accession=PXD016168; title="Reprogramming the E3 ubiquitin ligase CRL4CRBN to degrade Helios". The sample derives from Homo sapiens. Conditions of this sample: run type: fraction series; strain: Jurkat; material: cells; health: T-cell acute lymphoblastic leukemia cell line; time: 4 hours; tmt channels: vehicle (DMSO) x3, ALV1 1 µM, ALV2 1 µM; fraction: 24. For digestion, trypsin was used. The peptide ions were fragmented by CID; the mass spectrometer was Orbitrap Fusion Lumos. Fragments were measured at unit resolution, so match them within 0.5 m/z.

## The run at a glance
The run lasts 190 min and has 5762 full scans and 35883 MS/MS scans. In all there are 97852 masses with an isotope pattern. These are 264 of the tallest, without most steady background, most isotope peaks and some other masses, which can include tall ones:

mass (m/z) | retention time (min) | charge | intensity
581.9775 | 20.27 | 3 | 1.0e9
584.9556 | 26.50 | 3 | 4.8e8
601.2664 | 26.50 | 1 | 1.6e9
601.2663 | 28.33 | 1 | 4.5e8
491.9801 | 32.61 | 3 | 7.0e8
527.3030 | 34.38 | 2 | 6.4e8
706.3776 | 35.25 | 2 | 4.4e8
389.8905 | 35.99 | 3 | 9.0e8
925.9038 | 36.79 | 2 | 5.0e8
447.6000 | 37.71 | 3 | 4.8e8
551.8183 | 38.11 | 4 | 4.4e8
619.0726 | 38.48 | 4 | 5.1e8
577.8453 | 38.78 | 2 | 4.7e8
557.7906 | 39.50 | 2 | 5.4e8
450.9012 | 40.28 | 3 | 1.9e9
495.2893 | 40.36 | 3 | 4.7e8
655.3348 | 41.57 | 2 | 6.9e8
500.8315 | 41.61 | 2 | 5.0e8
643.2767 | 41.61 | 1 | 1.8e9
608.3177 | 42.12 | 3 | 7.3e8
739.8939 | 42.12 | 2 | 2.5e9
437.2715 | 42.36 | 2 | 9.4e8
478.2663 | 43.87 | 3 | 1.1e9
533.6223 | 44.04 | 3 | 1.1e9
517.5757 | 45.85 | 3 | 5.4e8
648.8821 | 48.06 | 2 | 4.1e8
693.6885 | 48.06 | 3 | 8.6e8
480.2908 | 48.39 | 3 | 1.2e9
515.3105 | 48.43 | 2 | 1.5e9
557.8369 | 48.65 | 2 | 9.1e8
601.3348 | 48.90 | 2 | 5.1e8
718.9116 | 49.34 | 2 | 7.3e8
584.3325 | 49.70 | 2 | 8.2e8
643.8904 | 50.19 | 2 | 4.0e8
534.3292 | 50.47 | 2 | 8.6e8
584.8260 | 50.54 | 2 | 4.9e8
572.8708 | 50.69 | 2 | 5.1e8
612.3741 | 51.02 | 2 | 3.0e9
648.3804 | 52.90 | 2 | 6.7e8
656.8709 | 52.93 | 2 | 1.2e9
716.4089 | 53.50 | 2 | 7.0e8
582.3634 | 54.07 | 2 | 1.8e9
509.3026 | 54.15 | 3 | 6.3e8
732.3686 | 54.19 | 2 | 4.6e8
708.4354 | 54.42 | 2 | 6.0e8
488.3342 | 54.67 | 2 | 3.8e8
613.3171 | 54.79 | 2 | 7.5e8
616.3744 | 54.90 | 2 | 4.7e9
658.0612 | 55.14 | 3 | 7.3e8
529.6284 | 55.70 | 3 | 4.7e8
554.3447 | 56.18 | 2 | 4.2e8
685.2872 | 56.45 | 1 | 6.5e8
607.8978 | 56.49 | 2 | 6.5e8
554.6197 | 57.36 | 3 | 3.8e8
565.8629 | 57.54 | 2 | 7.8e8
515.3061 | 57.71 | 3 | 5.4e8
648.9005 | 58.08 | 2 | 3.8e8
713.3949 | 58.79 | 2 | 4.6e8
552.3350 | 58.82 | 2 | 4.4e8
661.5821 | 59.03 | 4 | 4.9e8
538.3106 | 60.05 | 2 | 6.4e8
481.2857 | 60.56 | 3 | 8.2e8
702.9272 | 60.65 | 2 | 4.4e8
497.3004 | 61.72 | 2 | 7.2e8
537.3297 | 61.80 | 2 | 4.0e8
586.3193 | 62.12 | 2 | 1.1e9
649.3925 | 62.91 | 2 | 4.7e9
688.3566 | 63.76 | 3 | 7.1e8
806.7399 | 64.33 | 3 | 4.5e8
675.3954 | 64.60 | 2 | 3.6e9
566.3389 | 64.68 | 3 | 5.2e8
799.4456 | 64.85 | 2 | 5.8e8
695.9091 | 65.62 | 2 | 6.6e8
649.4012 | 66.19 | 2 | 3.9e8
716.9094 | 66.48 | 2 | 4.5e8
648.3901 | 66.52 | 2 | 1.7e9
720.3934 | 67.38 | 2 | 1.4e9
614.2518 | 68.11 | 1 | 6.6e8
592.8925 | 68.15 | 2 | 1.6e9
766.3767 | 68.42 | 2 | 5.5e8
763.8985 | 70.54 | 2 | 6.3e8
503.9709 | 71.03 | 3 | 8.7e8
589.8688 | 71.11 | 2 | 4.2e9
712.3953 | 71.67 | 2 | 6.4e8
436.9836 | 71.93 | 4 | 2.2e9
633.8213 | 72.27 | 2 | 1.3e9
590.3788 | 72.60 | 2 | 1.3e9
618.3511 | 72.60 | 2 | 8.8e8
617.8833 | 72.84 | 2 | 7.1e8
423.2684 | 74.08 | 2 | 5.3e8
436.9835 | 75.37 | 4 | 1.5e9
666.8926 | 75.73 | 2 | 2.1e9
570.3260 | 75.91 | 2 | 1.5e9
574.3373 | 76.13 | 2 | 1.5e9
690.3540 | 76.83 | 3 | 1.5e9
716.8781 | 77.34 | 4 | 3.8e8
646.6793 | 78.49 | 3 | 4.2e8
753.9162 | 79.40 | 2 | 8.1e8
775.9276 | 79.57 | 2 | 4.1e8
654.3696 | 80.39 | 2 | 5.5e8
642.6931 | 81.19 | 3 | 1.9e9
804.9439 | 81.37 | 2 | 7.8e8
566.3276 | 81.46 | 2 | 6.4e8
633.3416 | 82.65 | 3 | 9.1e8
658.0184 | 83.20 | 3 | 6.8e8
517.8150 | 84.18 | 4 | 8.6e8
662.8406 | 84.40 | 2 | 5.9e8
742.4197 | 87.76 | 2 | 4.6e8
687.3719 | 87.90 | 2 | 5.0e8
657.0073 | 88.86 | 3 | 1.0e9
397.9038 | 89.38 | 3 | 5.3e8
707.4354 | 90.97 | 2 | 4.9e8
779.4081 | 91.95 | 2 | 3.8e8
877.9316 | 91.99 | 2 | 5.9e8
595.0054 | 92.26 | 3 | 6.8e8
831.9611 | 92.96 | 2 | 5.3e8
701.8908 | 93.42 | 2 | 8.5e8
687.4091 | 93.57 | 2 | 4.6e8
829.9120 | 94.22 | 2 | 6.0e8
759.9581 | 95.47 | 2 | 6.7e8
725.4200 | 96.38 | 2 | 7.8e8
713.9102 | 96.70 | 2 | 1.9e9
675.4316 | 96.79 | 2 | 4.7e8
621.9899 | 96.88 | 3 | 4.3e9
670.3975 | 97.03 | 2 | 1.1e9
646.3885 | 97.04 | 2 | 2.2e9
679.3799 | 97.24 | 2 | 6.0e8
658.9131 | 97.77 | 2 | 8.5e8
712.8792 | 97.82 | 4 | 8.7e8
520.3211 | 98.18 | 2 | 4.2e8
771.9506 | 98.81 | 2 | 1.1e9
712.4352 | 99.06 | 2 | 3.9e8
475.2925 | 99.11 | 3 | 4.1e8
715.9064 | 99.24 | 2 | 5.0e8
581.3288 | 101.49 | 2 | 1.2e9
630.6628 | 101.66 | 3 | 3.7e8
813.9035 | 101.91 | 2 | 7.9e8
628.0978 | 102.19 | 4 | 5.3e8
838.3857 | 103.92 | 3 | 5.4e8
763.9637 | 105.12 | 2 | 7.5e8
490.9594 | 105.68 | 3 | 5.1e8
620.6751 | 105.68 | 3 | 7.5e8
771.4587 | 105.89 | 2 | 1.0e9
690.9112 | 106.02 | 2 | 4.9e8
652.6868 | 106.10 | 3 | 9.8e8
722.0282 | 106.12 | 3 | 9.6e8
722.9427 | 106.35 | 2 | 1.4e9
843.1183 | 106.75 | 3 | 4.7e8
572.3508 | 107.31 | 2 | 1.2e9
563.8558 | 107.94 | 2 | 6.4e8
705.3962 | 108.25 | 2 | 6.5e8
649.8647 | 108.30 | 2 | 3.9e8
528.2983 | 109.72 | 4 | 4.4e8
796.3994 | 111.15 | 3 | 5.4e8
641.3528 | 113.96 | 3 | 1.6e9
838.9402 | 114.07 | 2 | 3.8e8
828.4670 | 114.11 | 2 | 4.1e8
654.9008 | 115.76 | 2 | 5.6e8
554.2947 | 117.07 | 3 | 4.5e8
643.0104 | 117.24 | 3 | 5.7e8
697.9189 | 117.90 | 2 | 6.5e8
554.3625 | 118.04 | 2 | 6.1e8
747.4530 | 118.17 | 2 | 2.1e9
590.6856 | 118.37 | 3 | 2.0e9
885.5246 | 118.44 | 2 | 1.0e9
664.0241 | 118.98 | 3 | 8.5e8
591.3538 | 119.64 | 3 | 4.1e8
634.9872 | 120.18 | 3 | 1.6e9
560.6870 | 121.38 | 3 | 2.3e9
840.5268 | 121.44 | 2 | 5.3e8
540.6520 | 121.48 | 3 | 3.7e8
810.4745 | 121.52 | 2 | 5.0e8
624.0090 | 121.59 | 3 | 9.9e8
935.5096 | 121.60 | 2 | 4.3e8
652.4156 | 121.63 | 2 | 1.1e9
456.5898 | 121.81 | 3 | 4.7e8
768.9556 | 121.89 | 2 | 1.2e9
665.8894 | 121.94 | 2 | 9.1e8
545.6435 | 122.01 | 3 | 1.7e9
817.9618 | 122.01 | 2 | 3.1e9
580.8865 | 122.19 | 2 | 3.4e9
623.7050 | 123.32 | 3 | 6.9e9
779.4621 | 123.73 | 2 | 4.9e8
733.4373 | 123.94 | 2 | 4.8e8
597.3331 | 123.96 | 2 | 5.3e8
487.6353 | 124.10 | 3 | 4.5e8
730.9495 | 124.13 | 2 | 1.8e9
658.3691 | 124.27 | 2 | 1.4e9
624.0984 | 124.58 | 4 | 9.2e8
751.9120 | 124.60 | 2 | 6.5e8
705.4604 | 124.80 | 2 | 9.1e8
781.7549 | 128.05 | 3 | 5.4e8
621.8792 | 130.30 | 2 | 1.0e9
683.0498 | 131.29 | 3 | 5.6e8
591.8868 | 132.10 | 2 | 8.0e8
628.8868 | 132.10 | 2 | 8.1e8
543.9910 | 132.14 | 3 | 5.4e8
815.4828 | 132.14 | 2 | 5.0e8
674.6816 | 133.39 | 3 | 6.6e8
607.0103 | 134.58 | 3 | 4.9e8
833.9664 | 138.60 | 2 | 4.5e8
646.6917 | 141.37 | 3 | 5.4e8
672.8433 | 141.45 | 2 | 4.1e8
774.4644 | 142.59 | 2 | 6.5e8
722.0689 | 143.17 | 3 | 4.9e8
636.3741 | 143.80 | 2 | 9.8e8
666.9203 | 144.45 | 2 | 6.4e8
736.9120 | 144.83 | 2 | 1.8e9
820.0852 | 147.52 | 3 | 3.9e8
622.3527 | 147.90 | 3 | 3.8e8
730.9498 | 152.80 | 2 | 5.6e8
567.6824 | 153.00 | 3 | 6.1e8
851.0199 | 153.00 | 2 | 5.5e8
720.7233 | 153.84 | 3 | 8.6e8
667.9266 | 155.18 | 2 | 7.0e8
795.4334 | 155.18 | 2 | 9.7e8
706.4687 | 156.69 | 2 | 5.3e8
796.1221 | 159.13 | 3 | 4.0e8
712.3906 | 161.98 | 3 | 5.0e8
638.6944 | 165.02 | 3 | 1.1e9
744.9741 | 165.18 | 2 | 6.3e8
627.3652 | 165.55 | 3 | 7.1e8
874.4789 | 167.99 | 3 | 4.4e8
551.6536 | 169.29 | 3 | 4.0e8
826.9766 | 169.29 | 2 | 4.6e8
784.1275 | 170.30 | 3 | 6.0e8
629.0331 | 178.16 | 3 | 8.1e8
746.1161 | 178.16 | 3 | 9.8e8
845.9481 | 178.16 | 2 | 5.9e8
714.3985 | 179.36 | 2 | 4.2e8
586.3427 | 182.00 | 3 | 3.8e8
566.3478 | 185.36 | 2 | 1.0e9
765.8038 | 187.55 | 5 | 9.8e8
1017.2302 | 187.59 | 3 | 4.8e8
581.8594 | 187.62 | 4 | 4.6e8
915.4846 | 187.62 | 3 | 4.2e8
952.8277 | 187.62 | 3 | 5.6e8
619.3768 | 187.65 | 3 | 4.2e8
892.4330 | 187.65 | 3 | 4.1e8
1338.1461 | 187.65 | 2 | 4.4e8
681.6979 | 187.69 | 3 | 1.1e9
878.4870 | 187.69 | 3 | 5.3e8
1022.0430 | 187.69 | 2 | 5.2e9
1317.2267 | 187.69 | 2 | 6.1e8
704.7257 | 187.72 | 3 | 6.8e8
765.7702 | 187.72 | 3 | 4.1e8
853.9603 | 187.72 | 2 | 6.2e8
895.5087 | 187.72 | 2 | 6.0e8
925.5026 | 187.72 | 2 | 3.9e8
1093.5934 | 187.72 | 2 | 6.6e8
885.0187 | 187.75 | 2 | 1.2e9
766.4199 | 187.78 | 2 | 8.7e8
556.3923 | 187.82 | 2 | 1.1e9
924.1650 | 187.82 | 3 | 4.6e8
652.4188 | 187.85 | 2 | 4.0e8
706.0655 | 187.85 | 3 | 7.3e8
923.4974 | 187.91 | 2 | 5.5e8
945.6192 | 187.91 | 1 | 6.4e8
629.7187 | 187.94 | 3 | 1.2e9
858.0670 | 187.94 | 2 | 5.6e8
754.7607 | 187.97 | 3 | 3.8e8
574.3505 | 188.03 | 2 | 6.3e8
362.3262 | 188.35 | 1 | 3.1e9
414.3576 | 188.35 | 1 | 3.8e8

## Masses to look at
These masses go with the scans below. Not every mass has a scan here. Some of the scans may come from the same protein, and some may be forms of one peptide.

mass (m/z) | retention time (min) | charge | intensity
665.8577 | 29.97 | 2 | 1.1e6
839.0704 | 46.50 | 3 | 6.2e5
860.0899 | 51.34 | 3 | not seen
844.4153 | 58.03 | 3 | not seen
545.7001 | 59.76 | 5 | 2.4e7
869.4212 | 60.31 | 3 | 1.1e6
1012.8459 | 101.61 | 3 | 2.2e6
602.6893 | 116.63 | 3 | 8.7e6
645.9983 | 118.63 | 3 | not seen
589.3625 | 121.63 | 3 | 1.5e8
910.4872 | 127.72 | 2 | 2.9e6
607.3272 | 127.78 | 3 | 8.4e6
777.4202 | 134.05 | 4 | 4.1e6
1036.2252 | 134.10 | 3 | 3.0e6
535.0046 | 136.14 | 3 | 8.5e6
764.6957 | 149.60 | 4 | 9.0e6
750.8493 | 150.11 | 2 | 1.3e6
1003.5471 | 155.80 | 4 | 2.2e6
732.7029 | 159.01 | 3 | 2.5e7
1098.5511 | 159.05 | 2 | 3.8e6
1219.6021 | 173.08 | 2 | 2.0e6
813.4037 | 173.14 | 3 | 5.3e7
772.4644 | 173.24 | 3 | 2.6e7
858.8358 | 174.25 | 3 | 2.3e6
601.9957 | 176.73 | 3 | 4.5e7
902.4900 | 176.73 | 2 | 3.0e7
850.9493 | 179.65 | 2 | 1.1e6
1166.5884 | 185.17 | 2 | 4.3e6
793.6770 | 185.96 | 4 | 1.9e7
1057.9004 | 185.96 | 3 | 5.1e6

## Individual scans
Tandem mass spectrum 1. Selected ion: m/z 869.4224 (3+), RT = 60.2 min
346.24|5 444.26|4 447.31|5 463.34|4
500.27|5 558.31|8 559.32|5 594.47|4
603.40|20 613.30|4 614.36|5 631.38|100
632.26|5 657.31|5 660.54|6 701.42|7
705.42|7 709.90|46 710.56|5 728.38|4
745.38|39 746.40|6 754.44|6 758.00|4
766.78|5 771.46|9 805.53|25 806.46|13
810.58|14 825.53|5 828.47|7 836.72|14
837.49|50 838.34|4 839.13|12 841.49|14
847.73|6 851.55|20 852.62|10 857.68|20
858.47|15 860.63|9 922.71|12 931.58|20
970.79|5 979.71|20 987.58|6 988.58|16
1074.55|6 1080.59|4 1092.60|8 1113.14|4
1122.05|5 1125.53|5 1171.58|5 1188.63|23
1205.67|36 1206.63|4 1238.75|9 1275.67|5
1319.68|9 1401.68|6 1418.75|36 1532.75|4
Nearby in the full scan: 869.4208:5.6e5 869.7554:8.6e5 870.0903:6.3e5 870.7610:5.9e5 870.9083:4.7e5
Proposed peptide: (+229.16)-STGTETGS(+27.99)NINVNSELNPSTGNR
Estimated confidence: 80%
Other possibilities: (+229.16)-STGTET(+27.99)GSNINVNSELNPSTGNR (prob. 5%); none of these (prob. 15%)
Fragment assignments (first sequence):
346.24: y3
631.38: y6
745.38: y7
858.47: y8
987.58: y9
1188.63: y11
1401.68: y13
705.42: b5
1092.60: b9
1205.67: b10
603.40: b10^2+
1319.68: b11
660.54: b11^2+
1418.75: b12
709.90: b12^2+
1532.75: b13
810.58: b14^2+
931.58: b16^2+
988.58: b17^2+
1080.59: b19^2+
613.30: y6-H2O
614.36: y6-NH3
728.38: y7-NH3
841.49: y8-NH3
1171.58: y11-NH3
558.31: b4-H2O
922.71: b16-H2O^2+
979.71: b17-H2O^2+
1122.05: b20-H2O^2+
632.26: y6 iso1
746.40: y7 iso1
1206.63: b10 iso1

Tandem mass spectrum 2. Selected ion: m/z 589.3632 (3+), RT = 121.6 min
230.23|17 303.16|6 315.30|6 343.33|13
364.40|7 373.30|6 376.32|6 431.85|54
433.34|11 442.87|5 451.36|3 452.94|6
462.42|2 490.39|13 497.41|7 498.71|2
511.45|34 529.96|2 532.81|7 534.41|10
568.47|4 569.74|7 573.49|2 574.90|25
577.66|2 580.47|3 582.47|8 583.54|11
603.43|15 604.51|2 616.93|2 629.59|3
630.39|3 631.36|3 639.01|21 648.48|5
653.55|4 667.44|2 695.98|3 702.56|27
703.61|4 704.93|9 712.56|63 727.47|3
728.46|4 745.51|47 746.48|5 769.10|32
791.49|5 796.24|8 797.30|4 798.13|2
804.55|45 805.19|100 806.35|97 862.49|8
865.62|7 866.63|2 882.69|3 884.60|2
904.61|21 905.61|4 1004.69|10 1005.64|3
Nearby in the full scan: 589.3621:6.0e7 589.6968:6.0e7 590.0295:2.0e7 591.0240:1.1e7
Proposed peptide: (+229.16)-LFLVYRPNTGK(+229.16)
Estimated confidence: 99%
Fragment assignments:
376.32: y1
433.34: y2
534.41: y3
648.48: y4
745.51: y5
373.30: y5^2+
451.36: y6^2+
532.81: y7^2+
582.47: y8^2+
639.01: y9^2+
712.56: y10^2+
343.33: b1
490.39: b2
603.43: b3
702.56: b4
865.62: b5
511.45: b6^2+
667.44: b9^2+
695.98: b10^2+
727.47: y5-H2O
728.46: y5-NH3
884.60: y6-NH3
1004.69: b6-NH3
315.30: a1
462.42: a2
583.54: p-H2O^3+
604.51: b3 iso1
703.61: b4 iso1
746.48: y5 iso1
866.63: b5 iso1
1005.64: b6-NH3 iso1

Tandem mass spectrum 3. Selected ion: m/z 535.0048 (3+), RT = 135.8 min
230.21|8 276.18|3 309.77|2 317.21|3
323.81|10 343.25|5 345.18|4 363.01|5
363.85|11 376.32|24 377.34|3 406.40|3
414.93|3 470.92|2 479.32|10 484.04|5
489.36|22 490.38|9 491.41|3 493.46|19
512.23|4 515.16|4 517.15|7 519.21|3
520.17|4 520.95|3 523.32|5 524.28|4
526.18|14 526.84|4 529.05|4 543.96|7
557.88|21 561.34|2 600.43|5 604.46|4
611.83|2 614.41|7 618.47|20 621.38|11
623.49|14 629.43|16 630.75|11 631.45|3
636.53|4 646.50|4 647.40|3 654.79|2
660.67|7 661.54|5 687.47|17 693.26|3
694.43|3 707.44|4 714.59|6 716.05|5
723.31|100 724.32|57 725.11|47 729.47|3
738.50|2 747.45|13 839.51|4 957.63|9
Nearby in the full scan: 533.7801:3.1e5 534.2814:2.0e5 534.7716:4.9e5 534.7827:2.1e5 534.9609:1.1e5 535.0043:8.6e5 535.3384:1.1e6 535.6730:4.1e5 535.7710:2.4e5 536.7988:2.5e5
Proposed peptide: (+229.16)-LFRPIEELK(+229.16)
Estimated confidence: 99%
Fragment assignments:
376.32: y1
489.36: y2
618.47: y3
747.45: y4
957.63: y6
479.32: y6^2+
630.75: y8^2+
343.25: b1
646.50: b3
323.81: b3^2+
493.46: b6^2+
614.41: b8^2+
600.43: y3-H2O
629.43: b3-NH3
377.34: y1 iso1

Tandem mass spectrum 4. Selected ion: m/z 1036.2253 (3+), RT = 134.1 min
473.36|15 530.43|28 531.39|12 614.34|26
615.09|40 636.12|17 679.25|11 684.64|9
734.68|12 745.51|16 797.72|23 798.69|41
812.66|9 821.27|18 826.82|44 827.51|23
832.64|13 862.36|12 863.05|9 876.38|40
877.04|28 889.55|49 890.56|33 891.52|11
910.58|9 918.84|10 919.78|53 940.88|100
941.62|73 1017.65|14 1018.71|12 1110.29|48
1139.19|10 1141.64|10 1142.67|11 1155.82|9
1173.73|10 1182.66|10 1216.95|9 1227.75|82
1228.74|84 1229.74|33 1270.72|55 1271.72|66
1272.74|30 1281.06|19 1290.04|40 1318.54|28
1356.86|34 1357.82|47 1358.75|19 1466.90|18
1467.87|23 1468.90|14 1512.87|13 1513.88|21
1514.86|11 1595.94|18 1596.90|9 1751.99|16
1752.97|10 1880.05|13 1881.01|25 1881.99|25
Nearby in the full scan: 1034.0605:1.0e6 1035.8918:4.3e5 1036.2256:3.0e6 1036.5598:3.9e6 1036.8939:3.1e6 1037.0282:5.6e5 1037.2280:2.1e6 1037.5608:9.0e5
Proposed peptide: (+229.16)-HLLGFSEQEPVQGVEPLQGSSQGPK(+229.16)
Estimated confidence: 99%
Fragment assignments:
473.36: y2
530.43: y3
745.51: y5
832.64: y6
889.55: y7
1017.65: y8
1227.75: y10
614.34: y10^2+
1356.86: y11
1512.87: y13
821.27: y14^2+
1155.82: y20^2+
1141.64: b8
1270.72: b9
636.12: b9^2+
684.64: b10^2+
1466.90: b11
826.82: b13^2+
876.38: b14^2+
1880.05: b15
940.88: b15^2+
531.39: y3 iso1
890.56: y7 iso1

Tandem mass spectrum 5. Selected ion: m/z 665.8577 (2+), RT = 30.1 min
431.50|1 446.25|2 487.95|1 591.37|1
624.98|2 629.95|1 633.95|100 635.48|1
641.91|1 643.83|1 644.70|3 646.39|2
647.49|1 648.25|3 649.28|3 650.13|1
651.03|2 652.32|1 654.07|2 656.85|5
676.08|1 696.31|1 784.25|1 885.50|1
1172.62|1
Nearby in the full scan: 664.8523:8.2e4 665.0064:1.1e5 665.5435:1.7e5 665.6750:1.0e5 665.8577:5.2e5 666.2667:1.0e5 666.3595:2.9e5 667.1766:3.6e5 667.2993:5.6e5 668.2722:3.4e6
Proposed peptide: (+229.16)-SESFM(+15.99)QK(+229.16)
Estimated confidence: 85%
Other possibilities: none of these (prob. 15%)
Fragment assignments:
656.85: p-H2O^2+

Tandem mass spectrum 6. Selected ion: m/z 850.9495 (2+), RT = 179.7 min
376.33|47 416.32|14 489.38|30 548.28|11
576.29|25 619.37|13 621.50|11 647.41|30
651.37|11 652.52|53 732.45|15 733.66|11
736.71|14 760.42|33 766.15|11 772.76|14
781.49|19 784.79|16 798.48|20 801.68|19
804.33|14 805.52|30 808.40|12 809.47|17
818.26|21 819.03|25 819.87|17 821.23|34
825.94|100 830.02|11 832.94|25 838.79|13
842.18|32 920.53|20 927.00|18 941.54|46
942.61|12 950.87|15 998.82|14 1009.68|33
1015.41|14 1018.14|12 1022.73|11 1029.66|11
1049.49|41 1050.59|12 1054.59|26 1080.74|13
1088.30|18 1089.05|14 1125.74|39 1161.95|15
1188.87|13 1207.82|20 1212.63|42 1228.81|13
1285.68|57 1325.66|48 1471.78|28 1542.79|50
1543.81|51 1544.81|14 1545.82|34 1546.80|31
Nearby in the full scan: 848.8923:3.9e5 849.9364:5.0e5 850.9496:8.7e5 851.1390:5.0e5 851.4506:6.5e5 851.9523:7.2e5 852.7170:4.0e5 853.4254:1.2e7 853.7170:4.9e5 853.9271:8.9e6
Proposed peptide: (+229.16)-WC(+57.02)ALC(+57.02)EYLK(+229.16)
Estimated confidence: 99%
Fragment assignments:
376.33: y1
489.38: y2
652.52: y3
781.49: y4
941.54: y5
1054.59: y6
1125.74: y7
1285.68: y8
416.32: b1
576.29: b2
647.41: b3
760.42: b4
920.53: b5
1049.49: b6
1212.63: b7
1325.66: b8
548.28: a2
619.37: a3
732.45: a4
842.18: p-H2O^2+
942.61: y5 iso1
1050.59: b6 iso1

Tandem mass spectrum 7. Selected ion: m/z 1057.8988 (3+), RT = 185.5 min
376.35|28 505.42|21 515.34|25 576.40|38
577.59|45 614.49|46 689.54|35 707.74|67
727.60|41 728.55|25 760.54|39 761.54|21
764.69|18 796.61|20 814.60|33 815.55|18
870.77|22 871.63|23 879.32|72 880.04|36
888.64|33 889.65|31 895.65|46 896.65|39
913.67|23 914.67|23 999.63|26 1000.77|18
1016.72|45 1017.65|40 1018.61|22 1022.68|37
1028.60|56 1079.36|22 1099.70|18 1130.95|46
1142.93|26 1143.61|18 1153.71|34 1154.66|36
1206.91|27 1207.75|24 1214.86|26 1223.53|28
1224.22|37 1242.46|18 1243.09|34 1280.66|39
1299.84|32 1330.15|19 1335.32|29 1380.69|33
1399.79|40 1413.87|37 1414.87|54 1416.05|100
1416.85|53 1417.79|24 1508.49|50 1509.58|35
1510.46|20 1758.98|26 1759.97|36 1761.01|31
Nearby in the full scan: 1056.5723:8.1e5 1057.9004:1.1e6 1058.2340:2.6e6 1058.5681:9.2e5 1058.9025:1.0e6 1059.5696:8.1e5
Proposed peptide: (+229.16)-LATVISVWNSDTQNPYHQQALAEK(+229.16)
Estimated confidence: 99%
Fragment assignments:
376.35: y1
505.42: y2
576.40: y3
689.54: y4
760.54: y5
888.64: y6
1016.72: y7
1153.71: y8
577.59: y8^2+
1413.87: y10
764.69: y11^2+
879.32: y13^2+
1223.53: y19^2+
515.34: b3
614.49: b4
727.60: b5
814.60: b6
913.67: b7
1099.70: b8
1758.98: b14
880.04: b14^2+
1142.93: b18^2+
1206.91: b19^2+
1242.46: b20^2+
871.63: y6-NH3
999.63: y7-NH3
796.61: b6-H2O
895.65: b7-H2O
728.55: b5 iso1
761.54: y5 iso1
815.55: b6 iso1
1000.77: y7-NH3 iso1

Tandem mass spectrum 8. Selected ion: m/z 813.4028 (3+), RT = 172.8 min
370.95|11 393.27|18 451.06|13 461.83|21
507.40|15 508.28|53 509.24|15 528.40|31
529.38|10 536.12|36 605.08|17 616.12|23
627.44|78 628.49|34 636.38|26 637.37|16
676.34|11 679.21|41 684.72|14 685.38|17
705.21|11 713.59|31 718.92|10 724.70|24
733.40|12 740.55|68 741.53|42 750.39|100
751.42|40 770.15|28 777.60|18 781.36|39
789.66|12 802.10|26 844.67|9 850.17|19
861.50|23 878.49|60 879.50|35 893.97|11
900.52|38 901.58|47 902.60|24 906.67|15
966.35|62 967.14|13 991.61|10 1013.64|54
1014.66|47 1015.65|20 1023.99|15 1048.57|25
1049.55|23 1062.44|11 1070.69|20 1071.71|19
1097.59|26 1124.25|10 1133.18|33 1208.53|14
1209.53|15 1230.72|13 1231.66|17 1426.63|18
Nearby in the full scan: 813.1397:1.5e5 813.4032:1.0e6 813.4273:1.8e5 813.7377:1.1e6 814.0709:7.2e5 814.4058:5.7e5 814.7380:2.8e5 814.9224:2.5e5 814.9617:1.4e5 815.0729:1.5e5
Proposed peptide: (+229.16)-NLAVLC(+57.02)LGC(+57.02)C(+57.02)GLQNQDFAR
Estimated confidence: 99%
Fragment assignments:
393.27: y3
508.28: y4
636.38: y5
750.39: y6
878.49: y7
1048.57: y9
1208.53: y10
605.08: y10^2+
684.72: y11^2+
713.59: y12^2+
770.15: y13^2+
850.17: y14^2+
906.67: y15^2+
528.40: b3
627.44: b4
740.55: b5
370.95: b5^2+
900.52: b6
1013.64: b7
1070.69: b8
1230.72: b9
616.12: b9^2+
724.70: b11^2+
781.36: b12^2+
966.35: b15^2+
733.40: y6-NH3
991.61: y8 or y17^2+
509.24: y4 iso1
529.38: b3 iso1
628.49: b4 iso1
741.53: b5 iso1
751.42: y6 iso1
879.50: y7 iso1

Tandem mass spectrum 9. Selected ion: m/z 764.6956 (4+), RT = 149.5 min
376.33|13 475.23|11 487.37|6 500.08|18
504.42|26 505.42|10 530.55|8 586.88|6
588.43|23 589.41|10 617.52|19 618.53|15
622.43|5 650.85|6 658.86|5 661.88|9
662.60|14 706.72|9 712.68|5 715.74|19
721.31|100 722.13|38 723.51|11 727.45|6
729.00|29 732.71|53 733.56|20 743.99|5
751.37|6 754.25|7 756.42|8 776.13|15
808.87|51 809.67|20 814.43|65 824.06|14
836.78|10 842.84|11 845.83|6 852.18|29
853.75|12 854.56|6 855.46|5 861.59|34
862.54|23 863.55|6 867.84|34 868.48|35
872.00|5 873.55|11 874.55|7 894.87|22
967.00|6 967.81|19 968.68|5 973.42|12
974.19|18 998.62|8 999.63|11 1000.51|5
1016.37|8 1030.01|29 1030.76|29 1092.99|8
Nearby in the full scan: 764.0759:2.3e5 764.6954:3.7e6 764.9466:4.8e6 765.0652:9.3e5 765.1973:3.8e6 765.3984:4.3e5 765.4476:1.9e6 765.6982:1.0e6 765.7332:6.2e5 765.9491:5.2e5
Proposed peptide: (+229.16)-NMLPSTPLK(+229.16)PPVPNLHEDIQK(+229.16)
Estimated confidence: 99%
Fragment assignments:
376.33: y1
504.42: y2
617.52: y3
861.59: y5
998.62: y6
500.08: y6^2+
808.87: y12^2+
588.43: b3
873.55: b6
721.31: b9^2+
867.84: b12^2+
973.42: b14^2+
1030.01: b15^2+
487.37: y2-NH3
732.71: b16^3+ or y4
505.42: y2 iso1
589.41: b3 iso1
862.54: y5 iso1
874.55: b6 iso1

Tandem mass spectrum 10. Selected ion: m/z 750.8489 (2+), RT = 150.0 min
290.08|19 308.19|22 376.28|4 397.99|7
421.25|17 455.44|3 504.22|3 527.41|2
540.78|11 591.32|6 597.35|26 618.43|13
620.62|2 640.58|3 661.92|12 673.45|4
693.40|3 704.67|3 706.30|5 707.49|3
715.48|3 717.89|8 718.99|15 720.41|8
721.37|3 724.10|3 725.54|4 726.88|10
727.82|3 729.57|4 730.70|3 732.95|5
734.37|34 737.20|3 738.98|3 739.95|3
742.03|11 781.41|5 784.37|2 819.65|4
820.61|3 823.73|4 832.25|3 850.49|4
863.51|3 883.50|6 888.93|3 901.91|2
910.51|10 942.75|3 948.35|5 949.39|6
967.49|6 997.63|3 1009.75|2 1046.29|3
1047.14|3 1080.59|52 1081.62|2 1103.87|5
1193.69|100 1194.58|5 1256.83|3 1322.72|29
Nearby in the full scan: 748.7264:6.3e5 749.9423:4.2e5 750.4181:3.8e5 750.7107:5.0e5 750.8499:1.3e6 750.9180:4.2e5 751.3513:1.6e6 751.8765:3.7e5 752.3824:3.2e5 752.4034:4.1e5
Proposed peptide: (+229.16)-LDC(+57.02)YEGLIEC(+57.02)
Estimated confidence: 99%
Fragment assignments:
308.19: y2
421.25: y3
591.32: y5
720.41: y6
883.50: y7
618.43: b3
781.41: b4
910.51: b5
967.49: b6
1080.59: b7
1193.69: b8
1322.72: b9
290.08: y2-H2O
742.03: p-H2O^2+
721.37: y6 iso1
1081.62: b7 iso1
1194.58: b8 iso1

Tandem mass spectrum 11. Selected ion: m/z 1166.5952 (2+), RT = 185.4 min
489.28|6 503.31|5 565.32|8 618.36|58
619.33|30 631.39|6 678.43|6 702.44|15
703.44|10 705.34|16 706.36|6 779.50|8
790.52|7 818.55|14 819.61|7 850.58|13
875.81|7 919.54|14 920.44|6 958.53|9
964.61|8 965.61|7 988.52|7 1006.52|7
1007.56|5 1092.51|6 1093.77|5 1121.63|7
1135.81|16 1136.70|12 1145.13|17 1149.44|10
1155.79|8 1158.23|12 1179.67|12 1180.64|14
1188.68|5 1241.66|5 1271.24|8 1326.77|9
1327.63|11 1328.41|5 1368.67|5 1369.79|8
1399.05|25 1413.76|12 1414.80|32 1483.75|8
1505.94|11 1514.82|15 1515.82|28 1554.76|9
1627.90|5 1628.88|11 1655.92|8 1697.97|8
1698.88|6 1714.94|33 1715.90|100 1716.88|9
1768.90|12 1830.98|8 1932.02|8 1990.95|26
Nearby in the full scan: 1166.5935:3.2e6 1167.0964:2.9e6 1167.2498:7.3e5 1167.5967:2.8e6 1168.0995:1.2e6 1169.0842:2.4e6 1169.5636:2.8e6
Proposed peptide: (+229.16)-LC(+57.02)DSLTSFSQNATLYLNR
Estimated confidence: 99%
Fragment assignments:
565.32: y4
678.43: y5
779.50: y6
850.58: y7
964.61: y8
1092.51: y9
1179.67: y10
1326.77: y11
1413.76: y12
1514.82: y13
1627.90: y14
1714.94: y15
503.31: b2
618.36: b3
705.34: b4
818.55: b5
919.54: b6
1006.52: b7
1368.67: b10
1697.97: y15-NH3
988.52: b7-H2O
790.52: a5
619.33: b3 iso1
706.36: b4 iso1
819.61: b5 iso1
920.44: b6 iso1
1007.56: b7 iso1
1698.88: y15-NH3 iso1

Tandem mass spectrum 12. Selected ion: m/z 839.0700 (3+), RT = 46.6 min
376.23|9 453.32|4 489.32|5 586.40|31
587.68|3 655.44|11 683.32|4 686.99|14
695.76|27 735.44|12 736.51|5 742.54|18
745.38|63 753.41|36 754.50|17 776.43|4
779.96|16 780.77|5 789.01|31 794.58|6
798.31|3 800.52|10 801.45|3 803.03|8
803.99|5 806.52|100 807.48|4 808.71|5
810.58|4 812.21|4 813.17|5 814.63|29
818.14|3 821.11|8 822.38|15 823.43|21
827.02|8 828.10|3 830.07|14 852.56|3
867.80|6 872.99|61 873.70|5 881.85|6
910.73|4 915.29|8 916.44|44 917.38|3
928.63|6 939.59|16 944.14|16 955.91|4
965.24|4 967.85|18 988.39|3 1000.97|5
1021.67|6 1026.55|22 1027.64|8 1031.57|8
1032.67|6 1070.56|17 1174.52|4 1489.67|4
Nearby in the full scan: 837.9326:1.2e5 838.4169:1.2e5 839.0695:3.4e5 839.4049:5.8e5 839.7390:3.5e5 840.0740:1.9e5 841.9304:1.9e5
Proposed peptide: (+229.16)-NHSDSSTSESEVSSVS(+79.97)PLK(+229.16)
Estimated confidence: 98%
Fragment assignments:
376.23: y1
489.32: y2
586.40: y3
753.41: y4
852.56: y5
939.59: y6
1026.55: y7
830.07: y13^2+
683.32: b4
1174.52: b9
587.68: b9^2+
695.76: b11^2+
1489.67: b12
745.38: b12^2+
789.01: b13^2+
881.85: b15^2+
1070.56: b18^2+
655.44: y4-H3PO4
735.44: y4-H2O
928.63: y7-H3PO4
821.11: y13-H2O^2+
823.43: b14-H2O^2+
916.44: b16-H3PO4^2+
1021.67: b18-H3PO4^2+
453.32: a2
686.99: b11-H2O^2+ or y11-H3PO4^2+
872.99: b15-H2O^2+ or y14^2+
806.52: p-H3PO4^3+
736.51: y4-H2O iso1

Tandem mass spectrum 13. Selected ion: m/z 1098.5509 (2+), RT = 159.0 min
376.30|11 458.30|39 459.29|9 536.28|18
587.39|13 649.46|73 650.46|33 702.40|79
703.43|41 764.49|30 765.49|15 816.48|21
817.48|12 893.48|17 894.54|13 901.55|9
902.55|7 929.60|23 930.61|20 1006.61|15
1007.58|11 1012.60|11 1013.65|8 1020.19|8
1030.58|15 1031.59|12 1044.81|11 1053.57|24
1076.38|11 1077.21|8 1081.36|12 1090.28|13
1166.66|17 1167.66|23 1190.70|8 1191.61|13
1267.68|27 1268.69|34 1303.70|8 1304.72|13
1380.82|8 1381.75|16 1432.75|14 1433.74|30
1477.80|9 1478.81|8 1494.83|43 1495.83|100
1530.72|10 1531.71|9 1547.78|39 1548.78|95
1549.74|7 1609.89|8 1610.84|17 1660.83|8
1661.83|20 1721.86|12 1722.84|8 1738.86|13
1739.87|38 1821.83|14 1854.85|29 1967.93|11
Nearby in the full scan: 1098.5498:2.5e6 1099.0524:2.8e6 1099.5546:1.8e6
Proposed peptide: (+229.16)-IDEDNLTC(+57.02)LEDLC(+57.02)K(+229.16)
Estimated confidence: 99%
Fragment assignments:
376.30: y1
536.28: y2
649.46: y3
764.49: y4
893.48: y5
1006.61: y6
1166.66: y7
1267.68: y8
1380.82: y9
1494.83: y10
1609.89: y11
1738.86: y12
458.30: b2
587.39: b3
702.40: b4
816.48: b5
929.60: b6
1030.58: b7
1190.70: b8
1303.70: b9
1432.75: b10
1547.78: b11
1660.83: b12
1477.80: y10-NH3
1721.86: y12-NH3
1012.60: b7-H2O
1530.72: b11-NH3
901.55: a6
459.29: b2 iso1
650.46: y3 iso1
703.43: b4 iso1
765.49: y4 iso1
817.48: b5 iso1
894.54: y5 iso1
1007.58: y6 iso1
1031.59: b7 iso1
1478.81: y10-NH3 iso1
1531.71: b11-NH3 iso1
1722.84: y12-NH3 iso1

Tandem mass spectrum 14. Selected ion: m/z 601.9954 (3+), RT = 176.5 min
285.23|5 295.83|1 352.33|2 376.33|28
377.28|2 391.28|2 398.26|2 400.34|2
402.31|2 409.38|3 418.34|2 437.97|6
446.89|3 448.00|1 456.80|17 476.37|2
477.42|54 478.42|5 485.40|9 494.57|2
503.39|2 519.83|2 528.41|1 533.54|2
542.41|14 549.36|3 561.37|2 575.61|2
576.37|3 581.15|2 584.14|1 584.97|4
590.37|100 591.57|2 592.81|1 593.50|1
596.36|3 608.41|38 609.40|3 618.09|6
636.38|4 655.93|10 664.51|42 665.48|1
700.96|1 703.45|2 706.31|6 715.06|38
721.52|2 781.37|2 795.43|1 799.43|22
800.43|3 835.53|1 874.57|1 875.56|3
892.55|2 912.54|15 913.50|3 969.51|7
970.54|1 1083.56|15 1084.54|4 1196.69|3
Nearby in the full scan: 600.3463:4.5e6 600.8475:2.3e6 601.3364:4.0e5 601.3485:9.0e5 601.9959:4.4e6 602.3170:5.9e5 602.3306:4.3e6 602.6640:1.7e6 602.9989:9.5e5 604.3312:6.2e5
Proposed peptide: (+229.16)-GDFSYIGNLMTK(+229.16)
Estimated confidence: 99%
Fragment assignments:
376.33: y1
477.42: y2
608.41: y3
721.52: y4
892.55: y6
446.89: y6^2+
584.97: y8^2+
549.36: b3
636.38: b4
799.43: b5
912.54: b6
456.80: b6^2+
969.51: b7
485.40: b7^2+
1083.56: b8
542.41: b8^2+
1196.69: b9
664.51: b10^2+
715.06: b11^2+
875.56: y6-NH3
377.28: y1 iso1
478.42: y2 iso1
609.40: y3 iso1
800.43: b5 iso1
913.50: b6 iso1
970.54: b7 iso1
1084.54: b8 iso1

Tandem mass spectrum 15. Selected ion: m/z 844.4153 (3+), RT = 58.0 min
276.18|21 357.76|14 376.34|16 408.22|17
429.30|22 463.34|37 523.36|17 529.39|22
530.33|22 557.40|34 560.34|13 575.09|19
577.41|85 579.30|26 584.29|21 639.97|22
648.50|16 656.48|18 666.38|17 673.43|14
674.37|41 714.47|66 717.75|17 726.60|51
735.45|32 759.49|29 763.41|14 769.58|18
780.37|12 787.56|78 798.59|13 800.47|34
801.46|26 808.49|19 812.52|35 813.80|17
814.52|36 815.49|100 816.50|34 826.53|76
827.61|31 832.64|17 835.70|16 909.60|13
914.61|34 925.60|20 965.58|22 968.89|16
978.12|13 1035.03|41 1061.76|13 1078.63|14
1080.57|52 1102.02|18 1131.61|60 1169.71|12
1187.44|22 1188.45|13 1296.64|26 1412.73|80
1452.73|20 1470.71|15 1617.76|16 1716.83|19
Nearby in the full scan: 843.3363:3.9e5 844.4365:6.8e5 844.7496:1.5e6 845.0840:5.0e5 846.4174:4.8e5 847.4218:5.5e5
Proposed peptide: (+229.16)-VNYETEDSESSFVTHNSK(+229.16)
Estimated confidence: 99%
Fragment assignments:
376.34: y1
463.34: y2
577.41: y3
714.47: y4
357.76: y4^2+
815.49: y5
408.22: y5^2+
914.61: y6
1061.76: y7
575.09: y8^2+
726.60: y11^2+
523.36: y12^3+
1102.02: y17^2+
735.45: b4
965.58: b6
1080.57: b7
584.29: b8^2+
1296.64: b9
1470.71: b11
1617.76: b12
1716.83: b13
909.60: b14^2+
978.12: b15^2+
1035.03: b16^2+
1078.63: b17^2+
560.34: y3-NH3
1131.61: y8-NH3
639.97: b9-H2O^2+
1452.73: b11-H2O
800.47: b12-H2O^2+
808.49: a5
816.50: y5 iso1

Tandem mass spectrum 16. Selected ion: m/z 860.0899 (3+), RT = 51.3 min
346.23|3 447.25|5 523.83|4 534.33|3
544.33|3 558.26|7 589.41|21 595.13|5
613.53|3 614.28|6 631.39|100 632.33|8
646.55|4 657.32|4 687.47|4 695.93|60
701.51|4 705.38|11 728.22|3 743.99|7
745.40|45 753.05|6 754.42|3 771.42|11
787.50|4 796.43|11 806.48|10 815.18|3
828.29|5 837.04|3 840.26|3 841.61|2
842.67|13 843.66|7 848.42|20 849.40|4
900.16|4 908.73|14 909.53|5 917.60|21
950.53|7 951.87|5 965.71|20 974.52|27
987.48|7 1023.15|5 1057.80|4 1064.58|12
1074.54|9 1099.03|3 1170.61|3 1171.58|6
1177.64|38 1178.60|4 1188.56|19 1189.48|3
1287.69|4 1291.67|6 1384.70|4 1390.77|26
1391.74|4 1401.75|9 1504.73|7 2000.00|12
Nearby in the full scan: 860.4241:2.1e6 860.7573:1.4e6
Proposed peptide: (+229.16)-STGTETGSNINVNSELNPSTGNR
Estimated confidence: 99%
Fragment assignments:
346.23: y3
447.25: y4
534.33: y5
631.39: y6
745.40: y7
987.48: y9
1074.54: y10
1188.56: y11
595.13: y11^2+
1287.69: y12
1401.75: y13
701.51: y13^2+
815.18: y15^2+
705.38: b5
806.48: b6
950.53: b8
1064.58: b9
1177.64: b10
589.41: b10^2+
1291.67: b11
646.55: b11^2+
1390.77: b12
695.93: b12^2+
1504.73: b13
753.05: b13^2+
796.43: b14^2+
917.60: b16^2+
974.52: b17^2+
1023.15: b18^2+
614.28: y6-NH3
1170.61: y11-H2O
1171.58: y11-NH3
1384.70: y13-NH3
743.99: b13-H2O^2+
787.50: b14-H2O^2+
908.73: b16-H2O^2+
965.71: b17-H2O^2+
1057.80: b19-H2O^2+
632.33: y6 iso1
1178.60: b10 iso1
1189.48: y11 iso1
1391.74: b12 iso1

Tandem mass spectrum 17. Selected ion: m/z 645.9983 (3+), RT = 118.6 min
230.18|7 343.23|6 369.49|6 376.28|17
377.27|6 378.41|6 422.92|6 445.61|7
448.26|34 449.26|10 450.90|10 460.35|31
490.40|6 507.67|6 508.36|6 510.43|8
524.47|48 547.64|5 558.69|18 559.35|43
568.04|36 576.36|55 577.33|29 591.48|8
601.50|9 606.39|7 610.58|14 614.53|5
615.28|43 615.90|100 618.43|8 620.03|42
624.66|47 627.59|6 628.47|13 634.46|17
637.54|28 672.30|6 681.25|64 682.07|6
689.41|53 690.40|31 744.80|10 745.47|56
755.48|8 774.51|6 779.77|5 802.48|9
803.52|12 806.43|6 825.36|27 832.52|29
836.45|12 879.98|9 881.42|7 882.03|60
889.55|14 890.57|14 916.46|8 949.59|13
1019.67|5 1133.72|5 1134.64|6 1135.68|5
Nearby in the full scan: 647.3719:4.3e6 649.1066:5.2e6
Proposed peptide: (+229.16)-HSAETYESLLQC(+57.02)LR
Estimated confidence: 99%
Fragment assignments:
448.26: y3
576.36: y4
689.41: y5
802.48: y6
889.55: y7
445.61: y7^2+
591.48: y9^2+
755.48: b5
378.41: b5^2+
524.47: b7^2+
1134.64: b8
568.04: b8^2+
624.66: b9^2+
681.25: b10^2+
744.80: b11^2+
825.36: b12^2+
881.42: b13^2+
449.26: y3 iso1
690.40: y5 iso1
1135.68: b8 iso1

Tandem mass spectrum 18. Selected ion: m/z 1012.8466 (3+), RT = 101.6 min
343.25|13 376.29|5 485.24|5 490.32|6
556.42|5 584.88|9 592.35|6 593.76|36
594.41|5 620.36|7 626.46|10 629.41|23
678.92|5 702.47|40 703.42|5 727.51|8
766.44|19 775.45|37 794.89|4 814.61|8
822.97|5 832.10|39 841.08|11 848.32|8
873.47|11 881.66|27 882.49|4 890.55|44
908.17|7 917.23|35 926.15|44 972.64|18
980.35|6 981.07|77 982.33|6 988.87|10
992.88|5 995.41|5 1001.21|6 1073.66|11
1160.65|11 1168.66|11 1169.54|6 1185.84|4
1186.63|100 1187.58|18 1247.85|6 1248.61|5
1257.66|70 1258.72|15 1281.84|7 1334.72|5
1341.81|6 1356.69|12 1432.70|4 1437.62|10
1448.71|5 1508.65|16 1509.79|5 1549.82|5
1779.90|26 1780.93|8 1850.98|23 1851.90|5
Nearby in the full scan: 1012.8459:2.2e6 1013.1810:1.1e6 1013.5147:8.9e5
Proposed peptide: (+229.16)-IPSVTSGTTSSSNTMVAPTDGNPDNK(+229.16)
Estimated confidence: 99%
Fragment assignments:
376.29: y1
490.32: y2
702.47: y4
873.47: y6
1186.63: y9
593.76: y9^2+
1257.66: y10
629.41: y10^2+
1356.69: y11
678.92: y11^2+
794.89: y13^2+
343.25: b1
626.46: b4
727.51: b5
814.61: b6
972.64: b8
1073.66: b9
1160.65: b10
1334.72: b12
1448.71: b13
1549.82: b14
775.45: b14^2+
841.08: b15^2+
1779.90: b16
890.55: b16^2+
1850.98: b17
926.15: b17^2+
766.44: b14-H2O^2+
832.10: b15-H2O^2+
881.66: b16-H2O^2+
917.23: b17-H2O^2+
703.42: y4 iso1
1187.58: y9 iso1
1258.72: y10 iso1
1780.93: b16 iso1
1851.90: b17 iso1

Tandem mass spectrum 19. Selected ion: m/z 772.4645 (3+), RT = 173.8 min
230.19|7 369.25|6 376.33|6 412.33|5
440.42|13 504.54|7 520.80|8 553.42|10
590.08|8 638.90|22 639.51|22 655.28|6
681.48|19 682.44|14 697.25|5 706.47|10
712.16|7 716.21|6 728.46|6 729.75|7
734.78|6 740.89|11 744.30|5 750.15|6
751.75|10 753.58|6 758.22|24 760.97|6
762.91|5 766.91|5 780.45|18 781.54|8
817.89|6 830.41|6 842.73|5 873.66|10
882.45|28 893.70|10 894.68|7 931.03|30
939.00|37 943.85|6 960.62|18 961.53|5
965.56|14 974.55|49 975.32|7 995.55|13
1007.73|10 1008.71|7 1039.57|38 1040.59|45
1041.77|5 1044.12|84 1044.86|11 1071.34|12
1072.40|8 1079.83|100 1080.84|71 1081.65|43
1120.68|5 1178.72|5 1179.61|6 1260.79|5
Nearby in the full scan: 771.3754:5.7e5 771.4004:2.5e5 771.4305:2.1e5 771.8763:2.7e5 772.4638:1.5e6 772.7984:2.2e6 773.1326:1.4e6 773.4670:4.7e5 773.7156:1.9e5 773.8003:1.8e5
Proposed peptide: not identified

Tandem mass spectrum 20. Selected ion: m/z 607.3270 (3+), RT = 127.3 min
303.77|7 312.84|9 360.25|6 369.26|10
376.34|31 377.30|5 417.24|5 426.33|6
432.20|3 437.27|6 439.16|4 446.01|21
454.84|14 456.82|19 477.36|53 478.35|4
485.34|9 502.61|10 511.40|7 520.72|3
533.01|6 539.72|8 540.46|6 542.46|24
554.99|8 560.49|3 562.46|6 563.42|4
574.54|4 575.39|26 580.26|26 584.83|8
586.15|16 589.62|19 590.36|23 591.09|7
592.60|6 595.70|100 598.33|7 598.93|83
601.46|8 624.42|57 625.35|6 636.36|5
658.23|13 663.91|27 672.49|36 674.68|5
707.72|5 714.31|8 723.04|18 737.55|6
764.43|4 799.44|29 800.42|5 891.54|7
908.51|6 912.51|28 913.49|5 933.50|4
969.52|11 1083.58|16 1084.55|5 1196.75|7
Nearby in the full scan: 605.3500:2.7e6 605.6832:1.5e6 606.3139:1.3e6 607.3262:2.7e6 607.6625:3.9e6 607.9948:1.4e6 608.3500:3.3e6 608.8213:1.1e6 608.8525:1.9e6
Relative to scan 14, the neutral mass is about 15.99 Da heavier. The peaks in common include that scan's b6^2+, b7, b7^2+, b8, b8^2+, b9, y1 and y2. Moved by the same mass, divided by the ion's charge: scan 14's b10^2+ to 672.49, b11^2+ to 723.04, y3 to 624.42, y4 to 737.55, y6 to 908.51.
Proposed peptide: (+229.16)-GDFSYIGNLM(+15.99)TK(+229.16)
Estimated confidence: 99%
Fragment assignments:
376.34: y1
477.36: y2
624.42: y3
312.84: y3^2+
737.55: y4
369.26: y4^2+
426.33: y5^2+
908.51: y6
454.84: y6^2+
511.40: y7^2+
799.44: b5
912.51: b6
456.82: b6^2+
969.52: b7
485.34: b7^2+
1083.58: b8
542.46: b8^2+
1196.75: b9
598.93: b9^2+
672.49: b10^2+
723.04: b11^2+
891.54: y6-NH3
446.01: y6-H2O^2+
601.46: p-H2O^3+
377.30: y1 iso1
478.35: y2 iso1
625.35: y3 iso1
800.42: b5 iso1
913.49: b6 iso1
1084.55: b8 iso1

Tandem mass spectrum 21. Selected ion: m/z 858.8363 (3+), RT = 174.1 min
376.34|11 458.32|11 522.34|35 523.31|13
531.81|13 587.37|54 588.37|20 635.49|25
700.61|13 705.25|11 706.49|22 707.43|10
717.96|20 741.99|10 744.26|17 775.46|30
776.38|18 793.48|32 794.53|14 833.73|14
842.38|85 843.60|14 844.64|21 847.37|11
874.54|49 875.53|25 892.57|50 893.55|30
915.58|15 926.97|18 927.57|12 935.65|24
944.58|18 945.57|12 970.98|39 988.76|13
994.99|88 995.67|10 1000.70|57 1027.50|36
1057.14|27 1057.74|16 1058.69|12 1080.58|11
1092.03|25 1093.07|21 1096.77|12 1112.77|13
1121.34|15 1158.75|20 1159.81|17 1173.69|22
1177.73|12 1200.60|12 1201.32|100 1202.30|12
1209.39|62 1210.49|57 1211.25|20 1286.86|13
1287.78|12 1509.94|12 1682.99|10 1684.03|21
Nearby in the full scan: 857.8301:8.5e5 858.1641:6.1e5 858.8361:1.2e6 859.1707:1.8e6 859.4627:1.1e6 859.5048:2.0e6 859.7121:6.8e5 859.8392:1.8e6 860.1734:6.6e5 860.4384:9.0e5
Proposed peptide: (+229.16)-YEIASVPVSLQTLK(+229.16)PVTDR
Estimated confidence: 99%
Fragment assignments:
587.37: y5
944.58: y6
1057.74: y7
1158.75: y8
1286.86: y9
700.61: y10^2+
744.26: y11^2+
1682.99: y13
842.38: y13^2+
970.98: y16^2+
1027.50: y17^2+
1092.03: y18^2+
522.34: b2
635.49: b3
706.49: b4
793.48: b5
892.57: b6
994.99: b14^2+
1200.60: b18^2+
927.57: y6-NH3
775.46: b5-H2O
874.54: b6-H2O
523.31: b2 iso1
707.43: b4 iso1
776.38: b5-H2O iso1
794.53: b5 iso1
875.53: b6-H2O iso1
893.55: b6 iso1
945.57: y6 iso1
1058.69: y7 iso1
1159.81: y8 iso1
1287.78: y9 iso1

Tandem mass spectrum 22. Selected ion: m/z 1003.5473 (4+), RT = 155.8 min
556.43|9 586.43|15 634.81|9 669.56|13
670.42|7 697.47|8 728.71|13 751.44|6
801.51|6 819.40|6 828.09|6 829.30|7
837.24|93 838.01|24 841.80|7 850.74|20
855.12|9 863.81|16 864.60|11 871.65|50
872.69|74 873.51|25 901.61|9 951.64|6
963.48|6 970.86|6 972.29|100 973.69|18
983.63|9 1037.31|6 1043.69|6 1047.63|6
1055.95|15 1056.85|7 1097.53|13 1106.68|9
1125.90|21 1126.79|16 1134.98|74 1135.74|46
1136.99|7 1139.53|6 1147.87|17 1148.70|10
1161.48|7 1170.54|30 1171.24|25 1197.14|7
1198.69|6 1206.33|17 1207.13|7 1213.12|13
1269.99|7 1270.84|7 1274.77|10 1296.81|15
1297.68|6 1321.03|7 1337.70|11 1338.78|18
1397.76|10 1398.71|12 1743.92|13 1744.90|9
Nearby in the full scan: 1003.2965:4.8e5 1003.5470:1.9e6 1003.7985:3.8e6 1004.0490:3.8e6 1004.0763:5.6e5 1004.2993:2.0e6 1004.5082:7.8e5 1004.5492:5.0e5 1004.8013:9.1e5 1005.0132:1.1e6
Proposed peptide: (+229.16)-PLASVTNANTSSTQAAPVAVTTPTVSSGQATPTSPIK(+229.16)
Estimated confidence: 90%
Fragment assignments:
586.43: y3
871.65: y6
972.29: y7
1043.69: y8
751.44: y13^2+
850.74: y15^2+
951.64: y17^2+
1134.98: y21^2+
1269.99: y24^2+
697.47: b5
983.63: b8
1097.53: b9
1198.69: b10
837.24: b15^2+
1743.92: b16
872.69: b16^2+
970.86: b18^2+
1055.95: b20^2+
1147.87: b22-H2O^2+
669.56: a5
1170.54: y22^2+ or a10
1744.90: b16 iso1

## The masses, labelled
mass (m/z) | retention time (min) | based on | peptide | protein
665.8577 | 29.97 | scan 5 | (+229.16)-SESFM(+15.99)QK(+229.16) | CDC37L1
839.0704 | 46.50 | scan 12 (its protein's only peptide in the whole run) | (+229.16)-NHSDSSTSESEVSSVS(+79.97)PLK(+229.16) | PPP4R2 (rests on one peptide)
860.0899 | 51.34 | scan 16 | (+229.16)-STGTETGSNINVNSELNPSTGNR | PDS5A
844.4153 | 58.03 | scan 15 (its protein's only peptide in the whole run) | (+229.16)-VNYETEDSESSFVTHNSK(+229.16) | REV3L (rests on one peptide)
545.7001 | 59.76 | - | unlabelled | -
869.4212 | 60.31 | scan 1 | (+229.16)-STGTETGS(+27.99)NINVNSELNPSTGNR (site uncertain) | PDS5A
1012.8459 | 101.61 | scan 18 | (+229.16)-IPSVTSGTTSSSNTMVAPTDGNPDNK(+229.16) | FRYL
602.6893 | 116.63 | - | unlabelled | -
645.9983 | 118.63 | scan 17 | (+229.16)-HSAETYESLLQC(+57.02)LR | PDS5A
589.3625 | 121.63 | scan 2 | (+229.16)-LFLVYRPNTGK(+229.16) | SBNO1
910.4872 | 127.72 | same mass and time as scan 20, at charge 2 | (+229.16)-GDFSYIGNLM(+15.99)TK(+229.16) | NCAPG
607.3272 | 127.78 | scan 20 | (+229.16)-GDFSYIGNLM(+15.99)TK(+229.16) | NCAPG
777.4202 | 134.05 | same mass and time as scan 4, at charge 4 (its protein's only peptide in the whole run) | (+229.16)-HLLGFSEQEPVQGVEPLQGSSQGPK(+229.16) | ATF6B (rests on one peptide)
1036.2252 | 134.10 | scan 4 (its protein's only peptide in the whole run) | (+229.16)-HLLGFSEQEPVQGVEPLQGSSQGPK(+229.16) | ATF6B (rests on one peptide)
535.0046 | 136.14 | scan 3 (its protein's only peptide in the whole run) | (+229.16)-LFRPIEELK(+229.16) | SIL1 (rests on one peptide)
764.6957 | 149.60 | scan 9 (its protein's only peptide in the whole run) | (+229.16)-NMLPSTPLK(+229.16)PPVPNLHEDIQK(+229.16) | SEC24A (rests on one peptide)
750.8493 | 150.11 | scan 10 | (+229.16)-LDC(+57.02)YEGLIEC(+57.02) | ANAPC7
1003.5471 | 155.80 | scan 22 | (+229.16)-PLASVTNANTSSTQAAPVAVTTPTVSSGQATPTSPIK(+229.16) | PPP1R12A
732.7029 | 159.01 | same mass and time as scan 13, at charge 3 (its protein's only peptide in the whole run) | (+229.16)-IDEDNLTC(+57.02)LEDLC(+57.02)K(+229.16) | CASP10 (rests on one peptide)
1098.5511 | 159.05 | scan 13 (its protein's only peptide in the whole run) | (+229.16)-IDEDNLTC(+57.02)LEDLC(+57.02)K(+229.16) | CASP10 (rests on one peptide)
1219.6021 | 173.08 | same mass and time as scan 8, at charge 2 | (+229.16)-NLAVLC(+57.02)LGC(+57.02)C(+57.02)GLQNQDFAR | NCAPG
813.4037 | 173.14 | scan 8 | (+229.16)-NLAVLC(+57.02)LGC(+57.02)C(+57.02)GLQNQDFAR | NCAPG
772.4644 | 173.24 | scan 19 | unlabelled | -
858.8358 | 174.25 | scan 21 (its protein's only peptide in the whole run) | (+229.16)-YEIASVPVSLQTLK(+229.16)PVTDR | WRAP73 (rests on one peptide)
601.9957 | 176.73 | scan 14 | (+229.16)-GDFSYIGNLMTK(+229.16) | NCAPG
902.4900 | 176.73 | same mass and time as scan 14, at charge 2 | (+229.16)-GDFSYIGNLMTK(+229.16) | NCAPG
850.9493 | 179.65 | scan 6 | (+229.16)-WC(+57.02)ALC(+57.02)EYLK(+229.16) | NCAPG
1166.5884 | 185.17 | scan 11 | (+229.16)-LC(+57.02)DSLTSFSQNATLYLNR | GEMIN4
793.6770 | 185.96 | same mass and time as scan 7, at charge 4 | (+229.16)-LATVISVWNSDTQNPYHQQALAEK(+229.16) | GEMIN4
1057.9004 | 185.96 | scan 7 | (+229.16)-LATVISVWNSDTQNPYHQQALAEK(+229.16) | GEMIN4

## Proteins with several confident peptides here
- Scans 1, 16 and 17: 2 peptides of Sister chromatid cohesion protein PDS5 homolog A (PDS5A, Q29RF7). These scans cover residues 675-688 and 1159-1181 of its 1337 residues.
- Scans 6, 8, 14 and 20: 3 peptides of Condensin complex subunit 3 (NCAPG, Q9BPX3). These scans cover residues 339-347, 387-398 and 602-620 of its 1015 residues.
- Scans 7 and 11: 2 peptides of Gem-associated protein 4 (GEMIN4, P57678). These scans cover residues 269-292 and 348-365 of its 1058 residues.